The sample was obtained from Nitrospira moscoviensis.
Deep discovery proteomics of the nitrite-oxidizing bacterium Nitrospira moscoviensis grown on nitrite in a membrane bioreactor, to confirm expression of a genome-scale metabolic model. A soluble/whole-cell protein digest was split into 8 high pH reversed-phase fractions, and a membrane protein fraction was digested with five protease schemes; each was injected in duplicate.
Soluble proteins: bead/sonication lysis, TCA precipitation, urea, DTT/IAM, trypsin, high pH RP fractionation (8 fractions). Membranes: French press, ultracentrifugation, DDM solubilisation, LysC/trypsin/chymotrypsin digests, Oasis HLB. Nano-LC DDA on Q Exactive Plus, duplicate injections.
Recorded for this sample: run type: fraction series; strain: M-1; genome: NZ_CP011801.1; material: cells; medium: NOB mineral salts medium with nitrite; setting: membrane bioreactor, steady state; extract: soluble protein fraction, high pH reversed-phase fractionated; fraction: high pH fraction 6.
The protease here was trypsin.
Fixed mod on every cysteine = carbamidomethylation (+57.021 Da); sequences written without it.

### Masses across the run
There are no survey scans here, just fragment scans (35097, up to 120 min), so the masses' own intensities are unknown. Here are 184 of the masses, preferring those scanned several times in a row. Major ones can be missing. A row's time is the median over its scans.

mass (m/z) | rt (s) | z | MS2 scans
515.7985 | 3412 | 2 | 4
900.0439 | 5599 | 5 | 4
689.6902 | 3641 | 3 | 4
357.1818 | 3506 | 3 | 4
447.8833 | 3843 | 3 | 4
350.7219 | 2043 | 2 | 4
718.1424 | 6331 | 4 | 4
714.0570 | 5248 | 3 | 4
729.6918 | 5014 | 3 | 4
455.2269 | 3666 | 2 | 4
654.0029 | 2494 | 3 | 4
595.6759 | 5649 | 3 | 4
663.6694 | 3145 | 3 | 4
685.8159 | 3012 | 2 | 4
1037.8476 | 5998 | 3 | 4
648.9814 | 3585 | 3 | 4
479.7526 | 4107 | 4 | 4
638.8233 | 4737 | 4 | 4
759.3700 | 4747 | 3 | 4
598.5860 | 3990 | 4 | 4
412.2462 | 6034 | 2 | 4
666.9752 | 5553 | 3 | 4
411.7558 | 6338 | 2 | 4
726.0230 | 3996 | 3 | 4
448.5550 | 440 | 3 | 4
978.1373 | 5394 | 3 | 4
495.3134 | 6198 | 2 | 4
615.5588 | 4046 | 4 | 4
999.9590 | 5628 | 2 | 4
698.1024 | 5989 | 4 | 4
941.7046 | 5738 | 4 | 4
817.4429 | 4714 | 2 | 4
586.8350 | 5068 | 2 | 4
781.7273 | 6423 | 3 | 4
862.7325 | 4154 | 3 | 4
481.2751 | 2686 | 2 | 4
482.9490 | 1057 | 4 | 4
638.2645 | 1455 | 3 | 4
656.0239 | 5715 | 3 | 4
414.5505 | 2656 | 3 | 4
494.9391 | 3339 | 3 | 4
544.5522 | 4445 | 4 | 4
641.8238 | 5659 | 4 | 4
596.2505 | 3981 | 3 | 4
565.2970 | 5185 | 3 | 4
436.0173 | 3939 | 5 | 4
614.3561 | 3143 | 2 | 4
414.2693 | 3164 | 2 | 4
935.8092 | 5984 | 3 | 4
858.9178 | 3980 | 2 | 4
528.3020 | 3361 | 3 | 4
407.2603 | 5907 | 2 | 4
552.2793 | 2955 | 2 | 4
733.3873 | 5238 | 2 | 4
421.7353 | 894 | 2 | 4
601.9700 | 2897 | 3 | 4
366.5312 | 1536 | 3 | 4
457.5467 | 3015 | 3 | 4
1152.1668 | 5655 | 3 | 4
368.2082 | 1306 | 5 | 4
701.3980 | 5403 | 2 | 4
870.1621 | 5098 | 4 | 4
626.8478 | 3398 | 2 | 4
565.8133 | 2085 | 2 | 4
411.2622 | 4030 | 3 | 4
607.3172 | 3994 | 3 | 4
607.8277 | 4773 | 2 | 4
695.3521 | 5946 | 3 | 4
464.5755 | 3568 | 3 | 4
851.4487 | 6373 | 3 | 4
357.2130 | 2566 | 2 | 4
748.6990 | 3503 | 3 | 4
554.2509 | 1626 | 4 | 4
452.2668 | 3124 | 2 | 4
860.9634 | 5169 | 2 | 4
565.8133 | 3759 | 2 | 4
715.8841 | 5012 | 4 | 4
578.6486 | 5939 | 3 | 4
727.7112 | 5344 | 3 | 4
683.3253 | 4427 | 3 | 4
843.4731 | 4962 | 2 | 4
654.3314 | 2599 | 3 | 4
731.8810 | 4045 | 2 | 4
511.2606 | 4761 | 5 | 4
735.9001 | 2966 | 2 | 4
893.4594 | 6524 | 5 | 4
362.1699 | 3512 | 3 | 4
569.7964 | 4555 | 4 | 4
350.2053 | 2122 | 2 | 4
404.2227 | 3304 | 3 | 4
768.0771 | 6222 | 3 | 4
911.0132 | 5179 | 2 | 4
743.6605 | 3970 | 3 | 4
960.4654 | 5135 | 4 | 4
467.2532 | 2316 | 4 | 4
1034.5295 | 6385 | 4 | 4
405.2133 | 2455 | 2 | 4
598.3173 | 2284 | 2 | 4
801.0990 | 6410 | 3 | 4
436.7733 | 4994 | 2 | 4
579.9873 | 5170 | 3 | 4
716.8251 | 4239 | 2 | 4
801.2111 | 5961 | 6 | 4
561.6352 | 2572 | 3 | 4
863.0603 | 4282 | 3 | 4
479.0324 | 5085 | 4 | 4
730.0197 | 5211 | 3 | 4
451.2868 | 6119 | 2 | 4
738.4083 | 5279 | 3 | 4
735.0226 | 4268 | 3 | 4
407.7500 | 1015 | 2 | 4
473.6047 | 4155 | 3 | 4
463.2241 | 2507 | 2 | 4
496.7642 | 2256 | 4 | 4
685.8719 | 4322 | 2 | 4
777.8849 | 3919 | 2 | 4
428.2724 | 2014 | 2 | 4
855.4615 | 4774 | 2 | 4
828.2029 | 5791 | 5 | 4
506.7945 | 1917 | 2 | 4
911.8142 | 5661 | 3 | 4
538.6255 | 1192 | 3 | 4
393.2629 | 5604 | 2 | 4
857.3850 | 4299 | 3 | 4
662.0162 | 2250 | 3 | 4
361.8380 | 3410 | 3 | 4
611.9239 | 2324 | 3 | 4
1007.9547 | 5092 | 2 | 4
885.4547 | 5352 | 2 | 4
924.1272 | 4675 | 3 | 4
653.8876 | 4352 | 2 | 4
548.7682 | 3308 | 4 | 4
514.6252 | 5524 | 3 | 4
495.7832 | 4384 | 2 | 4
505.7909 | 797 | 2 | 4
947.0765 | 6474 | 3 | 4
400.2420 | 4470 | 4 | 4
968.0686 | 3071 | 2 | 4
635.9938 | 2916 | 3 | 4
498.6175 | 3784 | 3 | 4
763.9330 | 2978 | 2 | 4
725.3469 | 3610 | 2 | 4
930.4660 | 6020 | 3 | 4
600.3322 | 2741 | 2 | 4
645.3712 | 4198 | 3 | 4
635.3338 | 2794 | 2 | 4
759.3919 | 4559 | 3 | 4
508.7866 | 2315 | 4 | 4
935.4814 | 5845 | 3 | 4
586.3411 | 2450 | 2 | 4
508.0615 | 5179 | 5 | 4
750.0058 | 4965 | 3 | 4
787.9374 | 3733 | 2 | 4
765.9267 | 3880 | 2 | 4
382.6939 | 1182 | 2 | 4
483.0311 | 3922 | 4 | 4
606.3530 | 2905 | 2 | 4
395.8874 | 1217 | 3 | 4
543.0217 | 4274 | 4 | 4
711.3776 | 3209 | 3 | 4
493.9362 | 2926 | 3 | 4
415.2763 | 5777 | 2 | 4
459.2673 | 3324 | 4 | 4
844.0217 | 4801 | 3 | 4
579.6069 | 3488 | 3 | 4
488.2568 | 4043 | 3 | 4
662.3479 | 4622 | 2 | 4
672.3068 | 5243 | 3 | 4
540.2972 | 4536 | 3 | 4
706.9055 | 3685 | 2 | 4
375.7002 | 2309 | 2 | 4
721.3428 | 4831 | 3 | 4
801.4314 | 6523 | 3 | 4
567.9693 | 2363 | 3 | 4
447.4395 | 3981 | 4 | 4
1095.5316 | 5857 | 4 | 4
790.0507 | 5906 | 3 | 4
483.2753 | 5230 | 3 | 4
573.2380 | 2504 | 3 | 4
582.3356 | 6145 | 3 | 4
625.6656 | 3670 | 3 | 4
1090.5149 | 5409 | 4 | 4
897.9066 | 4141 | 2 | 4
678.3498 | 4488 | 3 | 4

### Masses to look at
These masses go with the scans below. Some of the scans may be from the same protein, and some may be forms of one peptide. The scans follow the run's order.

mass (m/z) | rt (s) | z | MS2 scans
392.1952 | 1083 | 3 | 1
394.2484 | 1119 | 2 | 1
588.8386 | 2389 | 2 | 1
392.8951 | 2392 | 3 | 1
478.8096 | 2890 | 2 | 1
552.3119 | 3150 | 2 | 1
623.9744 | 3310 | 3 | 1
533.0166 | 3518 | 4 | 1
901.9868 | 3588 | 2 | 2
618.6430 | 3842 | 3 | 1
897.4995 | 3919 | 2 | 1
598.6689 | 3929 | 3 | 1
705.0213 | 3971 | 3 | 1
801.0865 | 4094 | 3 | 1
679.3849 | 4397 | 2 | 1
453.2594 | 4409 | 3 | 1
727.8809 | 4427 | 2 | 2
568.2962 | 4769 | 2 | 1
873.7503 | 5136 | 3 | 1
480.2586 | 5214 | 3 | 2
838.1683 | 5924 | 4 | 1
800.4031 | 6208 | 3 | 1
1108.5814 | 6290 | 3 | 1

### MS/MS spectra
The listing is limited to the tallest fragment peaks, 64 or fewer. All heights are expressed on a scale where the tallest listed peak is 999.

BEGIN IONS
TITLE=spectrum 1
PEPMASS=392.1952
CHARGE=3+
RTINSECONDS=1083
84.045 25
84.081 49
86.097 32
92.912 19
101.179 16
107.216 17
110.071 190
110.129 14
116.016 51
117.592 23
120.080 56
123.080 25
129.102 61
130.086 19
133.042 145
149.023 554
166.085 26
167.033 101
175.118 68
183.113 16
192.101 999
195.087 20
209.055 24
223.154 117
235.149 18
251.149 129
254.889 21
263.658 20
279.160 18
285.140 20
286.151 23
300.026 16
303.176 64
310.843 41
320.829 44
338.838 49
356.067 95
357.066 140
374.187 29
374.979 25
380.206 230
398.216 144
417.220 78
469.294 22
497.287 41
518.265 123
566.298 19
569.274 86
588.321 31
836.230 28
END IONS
Identified fragments:
175.118 → y1 +R
303.176 → y2 +Q
417.220 → y3 +N
518.265 → y4 +T
251.149 → b2 +HI
398.216 → b3 +F
497.287 → b4 +V
286.151 → y2-17
380.206 → b3-18
223.154 → a2
84.045 → imm Q-17
86.097 → imm L/I
110.071 → imm H
120.080 → imm F
133.042 → imm C(cam)
Peptide call: HIFVCTNQR
Estimated confidence: 99%

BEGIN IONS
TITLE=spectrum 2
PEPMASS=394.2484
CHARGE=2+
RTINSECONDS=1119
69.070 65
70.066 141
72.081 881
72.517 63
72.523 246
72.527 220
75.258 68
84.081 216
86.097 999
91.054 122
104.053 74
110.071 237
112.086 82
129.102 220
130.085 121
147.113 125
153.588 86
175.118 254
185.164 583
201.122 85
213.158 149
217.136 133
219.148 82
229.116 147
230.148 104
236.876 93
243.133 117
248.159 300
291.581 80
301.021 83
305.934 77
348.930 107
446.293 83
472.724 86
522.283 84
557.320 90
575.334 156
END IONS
Identified fragments:
147.113 → y1 +K
248.159 → y2 +T
446.293 → y4 +VV
575.334 → y5 +E
213.158 → b2 +VI
129.102 → y1-18
130.085 → y1-17
230.148 → y2-18
557.320 → y5-18
185.164 → a2
201.122 → VT internal
229.116 → EV internal
243.133 → IE internal
72.081 → imm V
84.081 → imm K-17
86.097 → imm L/I
Peptide call: VIEVVTK
Estimated confidence: 95%

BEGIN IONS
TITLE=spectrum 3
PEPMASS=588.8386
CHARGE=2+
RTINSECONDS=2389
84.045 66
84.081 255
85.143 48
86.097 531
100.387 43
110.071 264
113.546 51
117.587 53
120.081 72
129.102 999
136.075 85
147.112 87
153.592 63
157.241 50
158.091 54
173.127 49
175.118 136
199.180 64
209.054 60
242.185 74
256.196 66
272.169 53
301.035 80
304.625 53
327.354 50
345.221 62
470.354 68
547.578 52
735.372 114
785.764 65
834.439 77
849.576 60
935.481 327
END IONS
Identified fragments:
175.118 → y1 +R
345.221 → y3 +GL
735.372 → y6 +NFE
834.439 → y7 +V
935.481 → y8 +T
242.185 → b2 +IK
158.091 → y1-17
84.045 → imm E-18
84.081 → imm K-17
86.097 → imm L/I
120.081 → imm F
Peptide call: IKTVNFEGLR
Estimated confidence: 99%

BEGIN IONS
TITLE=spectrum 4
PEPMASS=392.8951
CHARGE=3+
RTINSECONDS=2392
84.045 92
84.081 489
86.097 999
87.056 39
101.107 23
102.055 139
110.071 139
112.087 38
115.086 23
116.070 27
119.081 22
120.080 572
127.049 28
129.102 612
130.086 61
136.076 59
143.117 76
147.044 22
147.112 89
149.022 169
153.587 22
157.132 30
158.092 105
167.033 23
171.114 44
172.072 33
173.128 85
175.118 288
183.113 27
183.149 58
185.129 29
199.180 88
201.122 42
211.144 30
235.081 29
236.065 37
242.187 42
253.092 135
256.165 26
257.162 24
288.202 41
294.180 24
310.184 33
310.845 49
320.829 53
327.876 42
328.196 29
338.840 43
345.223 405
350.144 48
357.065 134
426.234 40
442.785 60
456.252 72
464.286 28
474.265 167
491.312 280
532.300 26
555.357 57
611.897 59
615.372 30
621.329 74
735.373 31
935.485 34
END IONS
The same neutral mass as scan 3, at another charge and at about the same time. Shared peaks include that scan's b2, y1, y3, y6 and y8.
Identified fragments:
175.118 → y1 +R
288.202 → y2 +L
345.223 → y3 +G
474.265 → y4 +E
621.329 → y5 +F
735.373 → y6 +N
935.485 → y8 +TV
532.300 → y9(2+) +K
242.187 → b2 +IK
158.092 → y1-17
328.196 → y3-17
456.252 → y4-18
143.117 → GL-28 internal
171.114 → GL internal
173.128 → TV-28 internal
183.113 → TV-18 internal
201.122 → TV internal
84.045 → imm E-18
84.081 → imm K-17
86.097 → imm L/I
87.056 → imm N
101.107 → imm K
102.055 → imm E
112.087 → imm R-17
120.080 → imm F
Peptide call: IKTVNFEGLR
Estimated confidence: 99%

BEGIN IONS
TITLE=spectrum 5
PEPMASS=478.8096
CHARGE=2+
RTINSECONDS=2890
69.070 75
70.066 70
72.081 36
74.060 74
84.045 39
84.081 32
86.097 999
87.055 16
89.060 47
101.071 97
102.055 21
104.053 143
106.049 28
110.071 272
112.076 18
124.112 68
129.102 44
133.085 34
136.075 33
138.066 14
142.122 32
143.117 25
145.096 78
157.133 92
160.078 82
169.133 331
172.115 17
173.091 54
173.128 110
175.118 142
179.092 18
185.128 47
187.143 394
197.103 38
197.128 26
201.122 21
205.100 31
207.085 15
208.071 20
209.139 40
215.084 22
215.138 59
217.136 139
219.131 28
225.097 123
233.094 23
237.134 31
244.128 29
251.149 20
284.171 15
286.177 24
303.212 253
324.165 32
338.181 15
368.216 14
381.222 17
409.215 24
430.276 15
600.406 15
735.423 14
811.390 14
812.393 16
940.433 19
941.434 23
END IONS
Identified fragments:
600.406 → y5
173.091 → b2 +TA
244.128 → b3 +A
129.102 → y1-18
74.060 → a1
145.096 → a2
84.081 → imm K-17
86.097 → imm L/I
87.055 → imm N
Peptide call: TAAIILNIK
Estimated confidence: 90%

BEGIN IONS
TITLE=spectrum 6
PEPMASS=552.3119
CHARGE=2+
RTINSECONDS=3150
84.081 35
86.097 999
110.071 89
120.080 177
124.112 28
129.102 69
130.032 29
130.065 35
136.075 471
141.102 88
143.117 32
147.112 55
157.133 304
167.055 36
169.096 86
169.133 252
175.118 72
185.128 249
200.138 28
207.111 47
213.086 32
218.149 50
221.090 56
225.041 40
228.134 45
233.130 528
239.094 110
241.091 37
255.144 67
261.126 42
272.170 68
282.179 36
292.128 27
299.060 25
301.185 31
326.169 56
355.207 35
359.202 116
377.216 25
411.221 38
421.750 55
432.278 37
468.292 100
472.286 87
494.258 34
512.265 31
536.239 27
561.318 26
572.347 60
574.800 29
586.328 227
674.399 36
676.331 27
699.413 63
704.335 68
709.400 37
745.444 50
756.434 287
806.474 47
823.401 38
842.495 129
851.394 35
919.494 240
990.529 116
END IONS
Identified fragments:
175.118 → y1 +R
272.170 → y2 +P
359.202 → y3 +S
472.286 → y4 +L
586.328 → y5 +N
699.413 → y6 +I
756.434 → y7 +G
919.494 → y8 +Y
990.529 → y9 +A
185.128 → b2 +IA
255.144 → y2-17
157.133 → a2
200.138 → IN-28 internal
221.090 → YG internal
228.134 → IN internal
292.128 → AYG internal
86.097 → imm L/I
136.075 → imm Y
Peptide call: IAYGINLSPR
Estimated confidence: 99%
Further peaks fit a co-eluting peptide: M[Oxidation]LPALETLAK/2 at m/z 551.81, with y1 147.112, y2 218.149, b2 261.126, y4 432.278, y5 561.318, y7 745.444, y8 842.495

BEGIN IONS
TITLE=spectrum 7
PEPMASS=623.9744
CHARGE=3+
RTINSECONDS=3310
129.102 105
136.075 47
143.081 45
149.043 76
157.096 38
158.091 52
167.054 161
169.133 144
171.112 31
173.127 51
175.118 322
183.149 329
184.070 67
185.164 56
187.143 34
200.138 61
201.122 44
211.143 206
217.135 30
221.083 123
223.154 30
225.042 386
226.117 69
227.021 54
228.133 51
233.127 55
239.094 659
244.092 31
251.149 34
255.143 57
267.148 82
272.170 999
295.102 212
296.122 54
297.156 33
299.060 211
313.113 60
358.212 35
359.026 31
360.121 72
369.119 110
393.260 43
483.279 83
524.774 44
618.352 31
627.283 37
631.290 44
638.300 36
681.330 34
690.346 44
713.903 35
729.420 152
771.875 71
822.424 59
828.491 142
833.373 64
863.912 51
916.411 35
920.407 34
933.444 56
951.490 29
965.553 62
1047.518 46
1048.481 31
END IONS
Identified fragments:
175.118 → y1 +R
272.170 → y2 +P
833.373 → y7
920.407 → y8 +S
211.143 → b2 +LP
158.091 → y1-17
255.143 → y2-17
183.149 → a2
358.212 → PIF internal
360.121 → PM[Oxidation]D internal
Peptide call: LPIFLDNHSTTPM[Oxidation]DPR
Estimated confidence: 90%

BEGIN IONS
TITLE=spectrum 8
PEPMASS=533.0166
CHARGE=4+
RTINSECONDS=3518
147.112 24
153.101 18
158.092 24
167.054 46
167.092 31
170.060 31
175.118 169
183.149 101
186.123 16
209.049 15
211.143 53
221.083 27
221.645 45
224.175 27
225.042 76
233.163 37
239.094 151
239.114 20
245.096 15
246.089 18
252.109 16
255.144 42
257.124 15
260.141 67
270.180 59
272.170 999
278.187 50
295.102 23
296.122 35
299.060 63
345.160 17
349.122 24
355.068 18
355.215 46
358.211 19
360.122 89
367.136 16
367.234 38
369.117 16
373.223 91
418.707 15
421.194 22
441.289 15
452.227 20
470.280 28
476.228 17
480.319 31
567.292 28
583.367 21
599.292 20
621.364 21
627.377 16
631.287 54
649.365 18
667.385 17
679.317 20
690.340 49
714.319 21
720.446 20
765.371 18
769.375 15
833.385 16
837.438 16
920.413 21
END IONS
Compared with scan 7, this peptide measures about 259.14 Da heavier. The peaks in common include that scan's y1, y2, y7 and y8. Shifted by that mass: scan 7's b2 to 470.280 (b4 here).
Identified fragments:
175.118 → y1 +R
272.170 → y2 +P
631.287 → y5 +PM[Oxidation]D
833.385 → y7 +TT
920.413 → y8 +S
260.141 → b2 +MK
373.223 → b3 +L
470.280 → b4 +P
583.367 → b5 +I
158.092 → y1-17
255.144 → y2-17
567.292 → y5-64
714.319 → y6-18
355.215 → b3-18
183.149 → LP-28 internal
211.143 → LP internal
245.096 → PM[Oxidation] internal
252.109 → NH internal
358.211 → PIF internal
360.122 → PM[Oxidation]D internal
367.136 → DNH internal
Peptide call: MKLPIFLDNHSTTPM[Oxidation]DPR
Estimated confidence: 99%

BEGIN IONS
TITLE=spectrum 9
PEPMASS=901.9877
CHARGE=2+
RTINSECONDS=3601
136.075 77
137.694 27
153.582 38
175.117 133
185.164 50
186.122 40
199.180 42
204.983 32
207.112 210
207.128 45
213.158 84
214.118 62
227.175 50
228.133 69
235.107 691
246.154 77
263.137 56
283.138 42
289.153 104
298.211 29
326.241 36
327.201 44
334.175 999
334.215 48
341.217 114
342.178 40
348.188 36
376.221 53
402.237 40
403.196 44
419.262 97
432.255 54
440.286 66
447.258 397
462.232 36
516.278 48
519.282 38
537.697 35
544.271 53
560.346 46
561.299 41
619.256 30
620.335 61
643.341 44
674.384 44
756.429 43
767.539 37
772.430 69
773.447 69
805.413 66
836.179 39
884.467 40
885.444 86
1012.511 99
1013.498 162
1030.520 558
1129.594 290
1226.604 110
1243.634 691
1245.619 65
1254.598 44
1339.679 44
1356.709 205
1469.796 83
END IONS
Identified fragments:
175.117 → y1 +R
246.154 → y2 +A
432.255 → y4 +SV
519.282 → y5 +S
620.335 → y6 +T
805.413 → y8 +GQ
1030.520 → y10 +QP
1129.594 → y11 +V
1243.634 → y12 +N
1356.709 → y13 +I
1469.796 → y14 +L
235.107 → b2 +AY
334.175 → b3 +V
447.258 → b4 +L
560.346 → b5 +I
674.384 → b6 +N
773.447 → b7 +V
885.444 → y9-17
1012.511 → y10-18
1013.498 → y10-17
1226.604 → y12-17
1339.679 → y13-17
756.429 → b7-17
207.112 → a2
419.262 → a4
185.164 → VL-28 internal
186.122 → NV-28 internal
199.180 → LI-28 internal
213.158 → VL internal
214.118 → NV internal
227.175 → LI internal
228.133 → IN internal
263.137 → YV internal
283.138 → QPG internal
326.241 → VLI internal
327.201 → INV internal
341.217 → LIN internal
342.178 → NVQ internal
376.221 → YVL internal
440.286 → VLIN internal
136.075 → imm Y
Peptide call: AYVLINVQPGQTSSVAR
Estimated confidence: 99%

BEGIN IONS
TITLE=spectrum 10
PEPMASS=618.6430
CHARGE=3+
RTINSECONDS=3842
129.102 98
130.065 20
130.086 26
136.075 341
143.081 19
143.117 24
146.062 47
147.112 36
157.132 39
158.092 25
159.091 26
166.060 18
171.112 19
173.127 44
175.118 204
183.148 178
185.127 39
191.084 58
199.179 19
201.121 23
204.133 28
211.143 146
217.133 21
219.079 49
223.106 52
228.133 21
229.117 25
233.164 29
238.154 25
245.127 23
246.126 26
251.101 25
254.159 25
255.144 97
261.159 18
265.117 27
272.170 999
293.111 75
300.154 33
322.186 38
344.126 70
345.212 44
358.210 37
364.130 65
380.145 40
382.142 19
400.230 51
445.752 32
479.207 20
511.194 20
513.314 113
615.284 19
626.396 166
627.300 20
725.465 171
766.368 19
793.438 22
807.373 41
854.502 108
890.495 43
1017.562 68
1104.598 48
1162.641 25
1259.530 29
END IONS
Compared with scan 7, this peptide measures about 15.99 Da lighter. The peaks in common include scan 7's b2, y1 and y2.
Identified fragments:
175.118 → y1 +R
272.170 → y2 +P
615.284 → y5 +PMD
211.143 → b2 +LP
158.092 → y1-17
254.159 → y2-18
255.144 → y2-17
183.148 → a2
300.154 → TTP internal
344.126 → PMD internal
358.210 → PIF internal
Peptide call: LPIFLDNHSTTPMDPR
Estimated confidence: 90%
Further peaks fit a co-eluting peptide: MSYEVLLQPR/2 at m/z 618.32, with b2 219.079, b3 382.142, y3 400.230, y4 513.314, y5 626.396, y6 725.465, y9 1104.598

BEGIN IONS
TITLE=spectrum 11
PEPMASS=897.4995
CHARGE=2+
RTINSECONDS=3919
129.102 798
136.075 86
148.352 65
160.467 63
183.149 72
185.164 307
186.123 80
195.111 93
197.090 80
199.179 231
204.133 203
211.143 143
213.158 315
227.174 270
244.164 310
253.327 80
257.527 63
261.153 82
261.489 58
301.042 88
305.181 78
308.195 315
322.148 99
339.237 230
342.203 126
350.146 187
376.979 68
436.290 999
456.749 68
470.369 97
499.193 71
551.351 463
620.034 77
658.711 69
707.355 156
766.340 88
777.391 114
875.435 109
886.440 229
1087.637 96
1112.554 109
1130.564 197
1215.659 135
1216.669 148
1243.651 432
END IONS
Identified fragments:
244.164 → y2 +KP
551.351 → y5 +PPL
1087.637 → y11
227.174 → b2 +LL
707.355 → b6
875.435 → b8 +PA
1130.564 → b11 +PSA
1243.651 → b12 +L
339.237 → y3-18
436.290 → y4-18
1112.554 → b11-18
199.179 → a2
308.195 → LPP internal
350.146 → PDH internal
Peptide call: LLMPDHPAPSALPPLKP
Estimated confidence: 90%

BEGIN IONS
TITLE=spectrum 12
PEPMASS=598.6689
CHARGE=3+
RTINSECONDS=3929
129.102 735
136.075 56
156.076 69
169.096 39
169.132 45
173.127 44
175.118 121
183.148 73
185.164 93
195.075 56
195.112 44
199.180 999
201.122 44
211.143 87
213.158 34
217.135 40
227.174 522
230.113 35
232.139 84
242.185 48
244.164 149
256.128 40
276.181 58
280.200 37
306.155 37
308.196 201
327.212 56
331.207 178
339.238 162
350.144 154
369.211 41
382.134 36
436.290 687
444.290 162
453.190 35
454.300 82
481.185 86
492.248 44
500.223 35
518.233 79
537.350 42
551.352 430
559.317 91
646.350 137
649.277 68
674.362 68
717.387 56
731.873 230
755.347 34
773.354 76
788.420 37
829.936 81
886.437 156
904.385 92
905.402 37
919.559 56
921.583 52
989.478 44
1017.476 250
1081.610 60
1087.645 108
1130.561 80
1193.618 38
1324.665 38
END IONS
The same neutral mass as scan 11, in a different charge state and at about the same time. Shared peaks include scan 11's b2, b11, y2, y5 and y11.
Identified fragments:
244.164 → y2 +KP
454.300 → y4 +PL
551.352 → y5 +P
276.181 → y5(2+)
919.559 → y9
1087.645 → y11 +PA
227.174 → b2 +LL
1130.561 → b11
339.238 → y3-18
436.290 → y4-18
199.180 → a2
256.128 → APS internal
306.155 → HPA internal
308.196 → LPP internal
350.144 → PDH internal
369.211 → PSAL internal
481.185 → MPDH internal
518.233 → PDHPA internal
Peptide call: LLMPDHPAPSALPPLKP
Estimated confidence: 90%

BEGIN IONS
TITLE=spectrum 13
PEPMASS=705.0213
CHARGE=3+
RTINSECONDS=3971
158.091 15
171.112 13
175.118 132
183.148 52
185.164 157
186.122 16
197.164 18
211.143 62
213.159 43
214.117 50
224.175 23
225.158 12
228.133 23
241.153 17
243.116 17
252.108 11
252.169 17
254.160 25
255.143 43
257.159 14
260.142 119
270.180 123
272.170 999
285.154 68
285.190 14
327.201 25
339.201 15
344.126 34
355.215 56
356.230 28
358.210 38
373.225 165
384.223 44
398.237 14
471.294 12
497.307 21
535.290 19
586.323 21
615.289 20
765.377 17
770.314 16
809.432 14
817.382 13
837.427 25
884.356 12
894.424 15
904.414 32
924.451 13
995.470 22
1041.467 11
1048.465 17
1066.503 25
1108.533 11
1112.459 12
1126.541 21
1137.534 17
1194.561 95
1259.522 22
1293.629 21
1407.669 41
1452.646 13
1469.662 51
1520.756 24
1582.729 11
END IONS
Relative to scan 8, this peptide measures about 16.00 Da lighter. The peaks in common include scan 8's b2, b3, y1 and y2. Shifted by that mass: that scan's y5 to 615.289, y7 to 817.382, y8 to 904.414.
Identified fragments:
175.118 → y1 +R
272.170 → y2 +P
615.289 → y5 +PMD
817.382 → y7 +TT
904.414 → y8 +S
1041.467 → y9 +H
260.142 → b2 +MK
373.225 → b3 +L
158.091 → y1-17
254.160 → y2-18
255.143 → y2-17
243.116 → b2-17
355.215 → b3-18
183.148 → LP-28 internal
211.143 → LP internal
252.108 → NH internal
344.126 → PMD internal
358.210 → PIF internal
471.294 → LPIF internal
586.323 → PIFLD internal
Peptide call: MKLPIFLDNHSTTPMDPR
Estimated confidence: 90%

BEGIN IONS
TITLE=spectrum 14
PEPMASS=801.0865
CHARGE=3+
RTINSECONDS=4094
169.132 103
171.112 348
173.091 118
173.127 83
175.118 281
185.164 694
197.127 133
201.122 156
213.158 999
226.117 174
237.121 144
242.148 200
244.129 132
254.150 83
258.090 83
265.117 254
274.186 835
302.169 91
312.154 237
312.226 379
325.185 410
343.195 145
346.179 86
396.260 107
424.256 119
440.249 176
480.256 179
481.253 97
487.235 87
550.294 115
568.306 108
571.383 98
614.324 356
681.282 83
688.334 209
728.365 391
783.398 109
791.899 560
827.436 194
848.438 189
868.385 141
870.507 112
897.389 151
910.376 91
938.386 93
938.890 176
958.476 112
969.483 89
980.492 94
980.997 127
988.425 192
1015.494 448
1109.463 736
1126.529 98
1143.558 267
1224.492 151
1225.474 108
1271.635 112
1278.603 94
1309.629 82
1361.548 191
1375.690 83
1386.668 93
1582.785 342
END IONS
Identified fragments:
175.118 → y1 +R
274.186 → y2 +V
614.324 → y5 +PQD
728.365 → y6 +N
827.436 → y7 +V
958.476 → y8 +M
1015.494 → y9 +G
1143.558 → y10 +Q
1271.635 → y11 +K
1386.668 → y12 +D
1582.785 → y14 +PV
791.899 → y14(2+)
848.438 → y15(2+) +L
980.492 → y17(2+) +TY
171.112 → b2 +GL
242.148 → b3 +A
343.195 → b4 +T
1126.529 → y10-17
783.398 → y14-17(2+)
325.185 → b4-18
424.256 → b5-18
169.132 → PV-28 internal
173.091 → AT internal
173.127 → TV-28 internal
197.127 → PV internal
201.122 → TV internal
226.117 → PQ internal
237.121 → TY-28 internal
244.129 → DK internal
265.117 → TY internal
302.169 → TVT internal
312.154 → PVD internal
440.249 → PVDK internal
568.306 → PVDKQ internal
980.997 → y17(2+) 13C
Peptide call: GLATVTYLPVDKQGMVNPQDVR
Estimated confidence: 99%
Further peaks fit a co-eluting peptide: LVVIVGPCSIHDPDAACDYAAR/3 at m/z 800.38, with b2 213.158, b3 312.226, y4 480.256, y8 897.389, y10 1109.463, y11 1224.492, y12 1361.548

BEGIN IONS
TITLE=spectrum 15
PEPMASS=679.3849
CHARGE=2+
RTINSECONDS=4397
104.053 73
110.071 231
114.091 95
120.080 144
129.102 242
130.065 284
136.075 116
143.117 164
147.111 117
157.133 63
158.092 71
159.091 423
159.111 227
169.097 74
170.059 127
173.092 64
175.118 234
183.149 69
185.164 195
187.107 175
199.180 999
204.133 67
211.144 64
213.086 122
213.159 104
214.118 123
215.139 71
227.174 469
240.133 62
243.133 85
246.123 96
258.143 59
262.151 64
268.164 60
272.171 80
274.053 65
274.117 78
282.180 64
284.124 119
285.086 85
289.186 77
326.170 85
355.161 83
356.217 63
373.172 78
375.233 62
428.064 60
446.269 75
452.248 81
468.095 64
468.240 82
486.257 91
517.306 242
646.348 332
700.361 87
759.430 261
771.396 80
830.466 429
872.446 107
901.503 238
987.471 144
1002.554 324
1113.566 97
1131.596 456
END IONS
Identified fragments:
175.118 → y1 +R
262.151 → y2 +S
375.233 → y3 +L
446.269 → y4 +A
517.306 → y5 +A
646.348 → y6 +E
759.430 → y7 +I
830.466 → y8 +A
901.503 → y9 +A
1002.554 → y10 +T
1131.596 → y11 +E
227.174 → b2 +II
356.217 → b3 +E
158.092 → y1-17
199.180 → a2
173.092 → TA internal
215.139 → IE-28 internal
243.133 → IE internal
373.172 → ETAA internal
Peptide call: IIETAAIEAALSR
Estimated confidence: 99%
Further peaks fit a co-eluting peptide: VSWDTAFTYAAK/2 at m/z 680.33, with y1 147.111, b2 187.107, y3 289.186, y4 452.248, y6 700.361, y7 771.396, y8 872.446, y9 987.471

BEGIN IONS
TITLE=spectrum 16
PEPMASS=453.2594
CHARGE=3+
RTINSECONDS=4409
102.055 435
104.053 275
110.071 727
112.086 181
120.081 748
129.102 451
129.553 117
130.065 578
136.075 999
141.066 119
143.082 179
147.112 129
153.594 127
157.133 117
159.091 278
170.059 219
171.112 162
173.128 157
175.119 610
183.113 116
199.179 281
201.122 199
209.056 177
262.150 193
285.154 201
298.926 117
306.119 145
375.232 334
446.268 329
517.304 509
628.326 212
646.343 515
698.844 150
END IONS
The same neutral mass as scan 15, in a different charge state and at about the same time. Shared peaks include that scan's y1, y2, y3, y4, y5 and y6.
Identified fragments:
175.119 → y1 +R
262.150 → y2 +S
375.232 → y3 +L
446.268 → y4 +A
517.304 → y5 +A
646.343 → y6 +E
628.326 → y6-18
199.179 → a2
102.055 → imm E
112.086 → imm R-17
Peptide call: IIETAAIEAALSR
Estimated confidence: 99%

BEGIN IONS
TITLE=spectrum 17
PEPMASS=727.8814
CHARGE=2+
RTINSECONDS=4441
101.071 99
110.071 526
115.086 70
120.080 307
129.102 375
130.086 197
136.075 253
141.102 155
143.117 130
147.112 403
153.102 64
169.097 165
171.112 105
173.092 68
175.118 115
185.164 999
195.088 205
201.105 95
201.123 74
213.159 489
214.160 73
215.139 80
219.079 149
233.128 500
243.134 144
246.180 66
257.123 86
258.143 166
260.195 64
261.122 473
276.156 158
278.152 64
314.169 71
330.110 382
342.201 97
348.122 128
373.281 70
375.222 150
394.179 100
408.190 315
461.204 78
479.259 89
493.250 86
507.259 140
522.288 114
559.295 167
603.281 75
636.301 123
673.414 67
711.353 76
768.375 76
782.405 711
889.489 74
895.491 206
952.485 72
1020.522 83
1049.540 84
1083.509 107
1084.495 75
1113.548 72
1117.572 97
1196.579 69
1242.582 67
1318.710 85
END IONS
Identified fragments:
147.112 → y1 +K
276.156 → y2 +E
375.222 → y3 +V
522.288 → y4 +F
782.405 → y6 +PY
895.491 → y7 +L
1113.548 → y9 +AM[Oxidation]
213.159 → b2 +VL
342.201 → b3 +E
129.102 → y1-18
130.086 → y1-17
258.143 → y2-18
185.164 → a2
314.169 → LEA internal
330.110 → EAM[Oxidation]-18 internal
348.122 → EAM[Oxidation] internal
408.190 → PYF internal
461.204 → LEAM[Oxidation] internal
507.259 → PYFV internal
636.301 → PYFVE internal
120.080 → imm F
136.075 → imm Y
Peptide call: VLEAM[Oxidation]LPYFVEK
Estimated confidence: 99%
Further peaks fit a co-eluting peptide: HGAQVFAGLSDLLK/2 at m/z 728.40, with b2 195.088, y2 260.195, y3 373.281, b4 394.179, b5 493.250, b7 711.353, b8 768.375

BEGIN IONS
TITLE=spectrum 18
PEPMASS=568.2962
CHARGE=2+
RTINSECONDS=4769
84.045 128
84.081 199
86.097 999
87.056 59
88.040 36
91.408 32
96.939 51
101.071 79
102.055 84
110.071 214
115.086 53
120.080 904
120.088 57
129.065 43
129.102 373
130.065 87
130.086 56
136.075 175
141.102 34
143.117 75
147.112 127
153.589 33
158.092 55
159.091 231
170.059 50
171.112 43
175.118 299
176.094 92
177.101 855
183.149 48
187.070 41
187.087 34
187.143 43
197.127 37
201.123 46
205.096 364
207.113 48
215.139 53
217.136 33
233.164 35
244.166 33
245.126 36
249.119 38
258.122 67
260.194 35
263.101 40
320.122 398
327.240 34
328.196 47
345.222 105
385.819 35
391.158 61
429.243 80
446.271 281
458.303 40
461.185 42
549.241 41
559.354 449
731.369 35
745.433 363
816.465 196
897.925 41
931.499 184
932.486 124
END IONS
Identified fragments:
175.118 → y1 +R
345.222 → y3 +GI
446.271 → y4 +T
559.354 → y5 +I
745.433 → y6 +W
816.465 → y7 +A
931.499 → y8 +D
205.096 → b2 +GF
320.122 → b3 +D
391.158 → b4 +A
158.092 → y1-17
328.196 → y3-17
429.243 → y4-17
187.087 → b2-18
177.101 → a2
143.117 → GI-28 internal
171.112 → GI internal
187.070 → DA internal
187.143 → IT-28 internal
197.127 → IT-18 internal
215.139 → IT internal
258.122 → AW internal
263.101 → FD internal
86.097 → imm L/I
88.040 → imm D
120.080 → imm F
159.091 → imm W
Peptide call: GFDAWITGIR
Estimated confidence: 99%

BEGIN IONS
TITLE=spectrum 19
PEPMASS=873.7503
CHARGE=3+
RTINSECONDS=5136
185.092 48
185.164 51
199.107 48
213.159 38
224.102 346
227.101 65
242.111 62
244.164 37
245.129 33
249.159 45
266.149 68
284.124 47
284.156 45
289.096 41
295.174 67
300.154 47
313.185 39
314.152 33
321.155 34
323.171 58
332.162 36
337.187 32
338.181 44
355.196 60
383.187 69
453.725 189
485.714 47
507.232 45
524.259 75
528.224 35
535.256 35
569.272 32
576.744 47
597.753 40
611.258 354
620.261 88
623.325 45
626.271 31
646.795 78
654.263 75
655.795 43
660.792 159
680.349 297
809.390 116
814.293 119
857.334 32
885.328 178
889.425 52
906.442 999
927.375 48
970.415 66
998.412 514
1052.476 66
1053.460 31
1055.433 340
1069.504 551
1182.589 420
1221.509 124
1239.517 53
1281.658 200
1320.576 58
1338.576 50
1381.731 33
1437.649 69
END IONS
Identified fragments:
338.181 → y2 +YR
524.259 → y3 +W
623.325 → y4 +V
680.349 → y5 +G
809.390 → y6 +E
906.442 → y7 +P
453.725 → y7(2+)
1069.504 → y8 +Y
535.256 → y8(2+)
1182.589 → y9 +I
1281.658 → y10 +V
289.096 → b3 +AGC
654.263 → b6 +LDH
814.293 → b7 +C
885.328 → b8 +A
998.412 → b9 +L
1055.433 → b10 +G
528.224 → b10(2+)
576.744 → b11(2+) +P
1239.517 → b12 +S
620.261 → b12(2+)
1338.576 → b13 +V
1437.649 → b14 +V
321.155 → y2-17
507.232 → y3-17
332.162 → y5-17(2+)
1052.476 → y8-17
1221.509 → b12-18
611.258 → b12-18(2+)
1320.576 → b13-18
660.792 → b13-18(2+)
626.271 → a6
857.334 → a8
970.415 → a9
185.092 → PS internal
185.164 → VI-28 internal
199.107 → PE-28 internal
213.159 → VI internal
224.102 → GPS-18 internal
227.101 → PE internal
242.111 → GPS internal
284.124 → PEG internal
355.196 → LGPS internal
569.272 → PEGVW internal
Peptide call: AGCLDHCALGPSVVIYPEGVWYR
Estimated confidence: 99%

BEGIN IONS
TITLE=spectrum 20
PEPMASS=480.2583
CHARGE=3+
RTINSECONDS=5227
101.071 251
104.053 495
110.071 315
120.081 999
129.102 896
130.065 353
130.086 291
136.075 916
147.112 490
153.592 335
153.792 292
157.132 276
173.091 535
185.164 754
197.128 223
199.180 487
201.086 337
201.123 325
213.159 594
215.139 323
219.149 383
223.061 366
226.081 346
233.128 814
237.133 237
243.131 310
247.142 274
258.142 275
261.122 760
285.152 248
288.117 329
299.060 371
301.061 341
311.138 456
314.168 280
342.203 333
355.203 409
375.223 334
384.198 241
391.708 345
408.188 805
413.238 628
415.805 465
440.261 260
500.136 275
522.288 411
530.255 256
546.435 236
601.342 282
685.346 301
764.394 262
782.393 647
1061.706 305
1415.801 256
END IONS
Relative to scan 17, the neutral mass is about 16.00 Da lighter. The peaks in common include scan 17's b2, b3, y1, y3, y4 and y6.
Identified fragments:
147.112 → y1 +K
375.223 → y3 +VE
522.288 → y4 +F
685.346 → y5 +Y
782.393 → y6 +P
391.708 → y6(2+)
213.159 → b2 +VL
342.203 → b3 +E
413.238 → b4 +A
129.102 → y1-18
130.086 → y1-17
258.142 → y2-18
764.394 → y6-18
185.164 → a2
314.168 → LEA internal
408.188 → PYF internal
104.053 → imm M
120.081 → imm F
136.075 → imm Y
Peptide call: VLEAMLPYFVEK
Estimated confidence: 99%

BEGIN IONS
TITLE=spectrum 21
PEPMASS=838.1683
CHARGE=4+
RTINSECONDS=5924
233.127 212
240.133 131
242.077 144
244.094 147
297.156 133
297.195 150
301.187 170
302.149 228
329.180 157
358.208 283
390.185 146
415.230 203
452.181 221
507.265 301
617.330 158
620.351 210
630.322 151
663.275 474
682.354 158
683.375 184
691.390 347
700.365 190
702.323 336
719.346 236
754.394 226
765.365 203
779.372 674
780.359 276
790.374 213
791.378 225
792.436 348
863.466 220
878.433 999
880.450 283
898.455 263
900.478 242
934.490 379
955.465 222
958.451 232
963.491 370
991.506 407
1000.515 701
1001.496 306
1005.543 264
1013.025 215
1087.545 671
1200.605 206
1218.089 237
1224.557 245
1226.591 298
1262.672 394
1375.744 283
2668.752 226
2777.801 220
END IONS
Identified fragments: -
Peptide call: not identified

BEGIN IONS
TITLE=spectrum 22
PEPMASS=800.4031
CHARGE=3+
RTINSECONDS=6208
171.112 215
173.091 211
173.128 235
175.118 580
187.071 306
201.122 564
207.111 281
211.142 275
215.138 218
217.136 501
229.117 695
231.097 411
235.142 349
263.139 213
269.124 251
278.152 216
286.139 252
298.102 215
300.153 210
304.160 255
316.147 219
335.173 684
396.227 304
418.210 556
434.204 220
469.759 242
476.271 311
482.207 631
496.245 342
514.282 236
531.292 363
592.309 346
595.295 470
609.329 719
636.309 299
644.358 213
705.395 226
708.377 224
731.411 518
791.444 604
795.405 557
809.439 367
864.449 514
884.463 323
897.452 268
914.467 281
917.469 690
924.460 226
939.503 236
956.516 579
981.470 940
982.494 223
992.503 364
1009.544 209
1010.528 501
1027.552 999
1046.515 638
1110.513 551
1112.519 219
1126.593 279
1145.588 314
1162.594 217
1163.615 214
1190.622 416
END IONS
Identified fragments:
278.152 → y2 +MK
335.173 → y3 +G
482.207 → y4 +M[Oxidation]
595.295 → y5 +L
708.377 → y6 +L
795.405 → y7 +S
924.460 → y8 +E
981.470 → y9 +G
1110.513 → y10 +E
211.142 → b2 +LP
609.329 → b6
809.439 → b8 +IS
956.516 → b9 +F
1027.552 → b10 +A
1190.622 → b11 +Y
418.210 → y4-64
531.292 → y5-64
731.411 → y7-64
917.469 → y9-64
1046.515 → y10-64
1145.588 → y11-64
592.309 → b6-17
705.395 → b7-17
791.444 → b8-18
939.503 → b9-17
1009.544 → b10-18
1010.528 → b10-17
173.128 → IS-28 internal
187.071 → EG internal
201.122 → IS internal
235.142 → YV-28 internal
263.139 → YV internal
269.124 → PGN internal
286.139 → VEG internal
496.245 → PGNLN internal
Peptide call: LPGNLNISFAYVEGESLLM[Oxidation]GMK
Estimated confidence: 98%
Further peaks fit a co-eluting peptide: LDEVKDALLEIGIQGMTVTEVK/3 at m/z 801.10, with b2 229.117, y4 476.271, y8 864.449, b8 884.463, y9 992.503, b10 1126.593

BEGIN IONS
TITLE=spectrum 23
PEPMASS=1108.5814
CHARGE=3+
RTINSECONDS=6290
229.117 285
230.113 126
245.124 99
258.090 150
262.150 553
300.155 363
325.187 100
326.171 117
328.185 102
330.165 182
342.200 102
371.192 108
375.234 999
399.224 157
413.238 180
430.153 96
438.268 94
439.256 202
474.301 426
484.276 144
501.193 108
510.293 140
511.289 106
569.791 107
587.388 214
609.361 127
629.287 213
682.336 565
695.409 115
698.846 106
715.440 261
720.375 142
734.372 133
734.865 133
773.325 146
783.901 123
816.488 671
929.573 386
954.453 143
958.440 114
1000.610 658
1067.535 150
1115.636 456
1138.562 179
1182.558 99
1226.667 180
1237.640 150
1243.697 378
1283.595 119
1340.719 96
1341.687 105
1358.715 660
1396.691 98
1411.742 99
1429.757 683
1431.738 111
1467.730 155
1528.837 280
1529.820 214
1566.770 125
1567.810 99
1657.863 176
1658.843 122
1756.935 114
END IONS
Identified fragments:
262.150 → y2 +SR
375.234 → y3 +L
474.301 → y4 +V
587.388 → y5 +L
715.440 → y6 +Q
816.488 → y7 +T
929.573 → y8 +L
1000.610 → y9 +A
1115.636 → y10 +D
1243.697 → y11 +Q
1358.715 → y12 +D
1429.757 → y13 +A
1528.837 → y14 +V
1657.863 → y15 +E
1756.935 → y16 +V
330.165 → b3 +TID
773.325 → b6 +PCW
958.440 → b8 +GK
1283.595 → b11 +PDI
1396.691 → b12 +I
698.846 → b12(2+)
1467.730 → b13 +A
734.372 → b13(2+)
783.901 → b14(2+) +V
245.124 → y2-17
1226.667 → y11-17
1340.719 → y12-18
1341.687 → y12-17
1411.742 → y13-18
229.117 → ID internal
230.113 → TQ internal
258.090 → PC internal
300.155 → EVA internal
326.171 → IDP internal
328.185 → VVE internal
342.200 → DII internal
399.224 → AVVE internal
413.238 → DIIA internal
430.153 → ADQD internal
439.256 → PDII internal
510.293 → PDIIA internal
609.361 → PDIIAV internal
629.287 → PCWGK internal
Peptide call: TIDPCWGKPDIIAVVEVADQDALTQLVLSR selected as M+1
Estimated confidence: 99%

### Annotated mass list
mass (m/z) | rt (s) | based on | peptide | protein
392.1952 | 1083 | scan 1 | HIFVCTNQR | Ferredoxin, 2Fe-2S (A0A0K2G9D9)
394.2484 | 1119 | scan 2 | VIEVVTK | iscS
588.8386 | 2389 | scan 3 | IKTVNFEGLR | Outer membrane protein assembly factor BamA (A0A0K2GH52)
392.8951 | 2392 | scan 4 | IKTVNFEGLR | Outer membrane protein assembly factor BamA (A0A0K2GH52)
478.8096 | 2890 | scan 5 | TAAIILNIK | Outer membrane protein assembly factor BamA (A0A0K2GH52)
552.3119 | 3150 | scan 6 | IAYGINLSPR | Outer membrane protein assembly factor BamA (A0A0K2GH52)
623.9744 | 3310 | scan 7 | LPIFLDNHSTTPM[Oxidation]DPR | iscS
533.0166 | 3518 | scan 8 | MKLPIFLDNHSTTPM[Oxidation]DPR | iscS
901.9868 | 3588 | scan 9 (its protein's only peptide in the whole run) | AYVLINVQPGQTSSVAR | Putative Transcriptional regulator, AsnC family (Modular protein) (A0A0K2GAG5) (rests on one peptide)
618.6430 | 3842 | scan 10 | LPIFLDNHSTTPMDPR | iscS
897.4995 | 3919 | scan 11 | LLMPDHPAPSALPPLKP | Ferredoxin, 2Fe-2S (A0A0K2G9D9)
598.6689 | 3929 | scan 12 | LLMPDHPAPSALPPLKP | Ferredoxin, 2Fe-2S (A0A0K2G9D9)
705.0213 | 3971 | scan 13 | MKLPIFLDNHSTTPMDPR | iscS
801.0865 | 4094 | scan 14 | GLATVTYLPVDKQGMVNPQDVR | iscS
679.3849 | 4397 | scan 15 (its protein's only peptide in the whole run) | IIETAAIEAALSR | pucG (rests on one peptide)
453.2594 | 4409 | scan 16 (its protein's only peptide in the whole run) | IIETAAIEAALSR | pucG (rests on one peptide)
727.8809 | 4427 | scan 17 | VLEAM[Oxidation]LPYFVEK | iscS
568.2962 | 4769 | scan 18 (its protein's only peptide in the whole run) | GFDAWITGIR | cysH (rests on one peptide)
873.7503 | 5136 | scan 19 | AGCLDHCALGPSVVIYPEGVWYR | Ferredoxin, 2Fe-2S (A0A0K2G9D9)
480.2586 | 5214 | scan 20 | VLEAMLPYFVEK | iscS
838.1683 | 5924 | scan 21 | no label | -
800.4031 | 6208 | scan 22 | LPGNLNISFAYVEGESLLM[Oxidation]GMK | iscS
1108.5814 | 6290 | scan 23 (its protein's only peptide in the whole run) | TIDPCWGKPDIIAVVEVADQDALTQLVLSR selected as M+1 | Putative Transcriptional regulator, AsnC family (Modular protein) (A0A0K2GAG5) (rests on one peptide)

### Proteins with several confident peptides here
- Scans 1, 11, 12 and 19: 3 peptides of Ferredoxin, 2Fe-2S (NITMOv2_1137, A0A0K2G9D9). These scans cover residues 7-15, 54-76 and 100-116 of its 116 residues.
- Scans 2, 7, 8, 10, 13, 14, 17, 20 and 22: 6 peptides of Cysteine desulfurase IscS (iscS, A0A0K2GIC1). These scans cover residues 1-30, 116-137, 298-319 and 374-380 of its 405 residues.
- Scans 3, 4, 5 and 6: 3 peptides of Outer membrane protein assembly factor BamA (NITMOv2_3540, A0A0K2GH52). These scans cover residues 196-205, 363-371 and 755-764 of its 780 residues.
- Scans 9 and 23: 2 peptides of Putative Transcriptional regulator, AsnC family (Modular protein) (NITMOv2_1166, A0A0K2GAG5). These scans cover residues 59-75 and 85-114 of its 138 residues.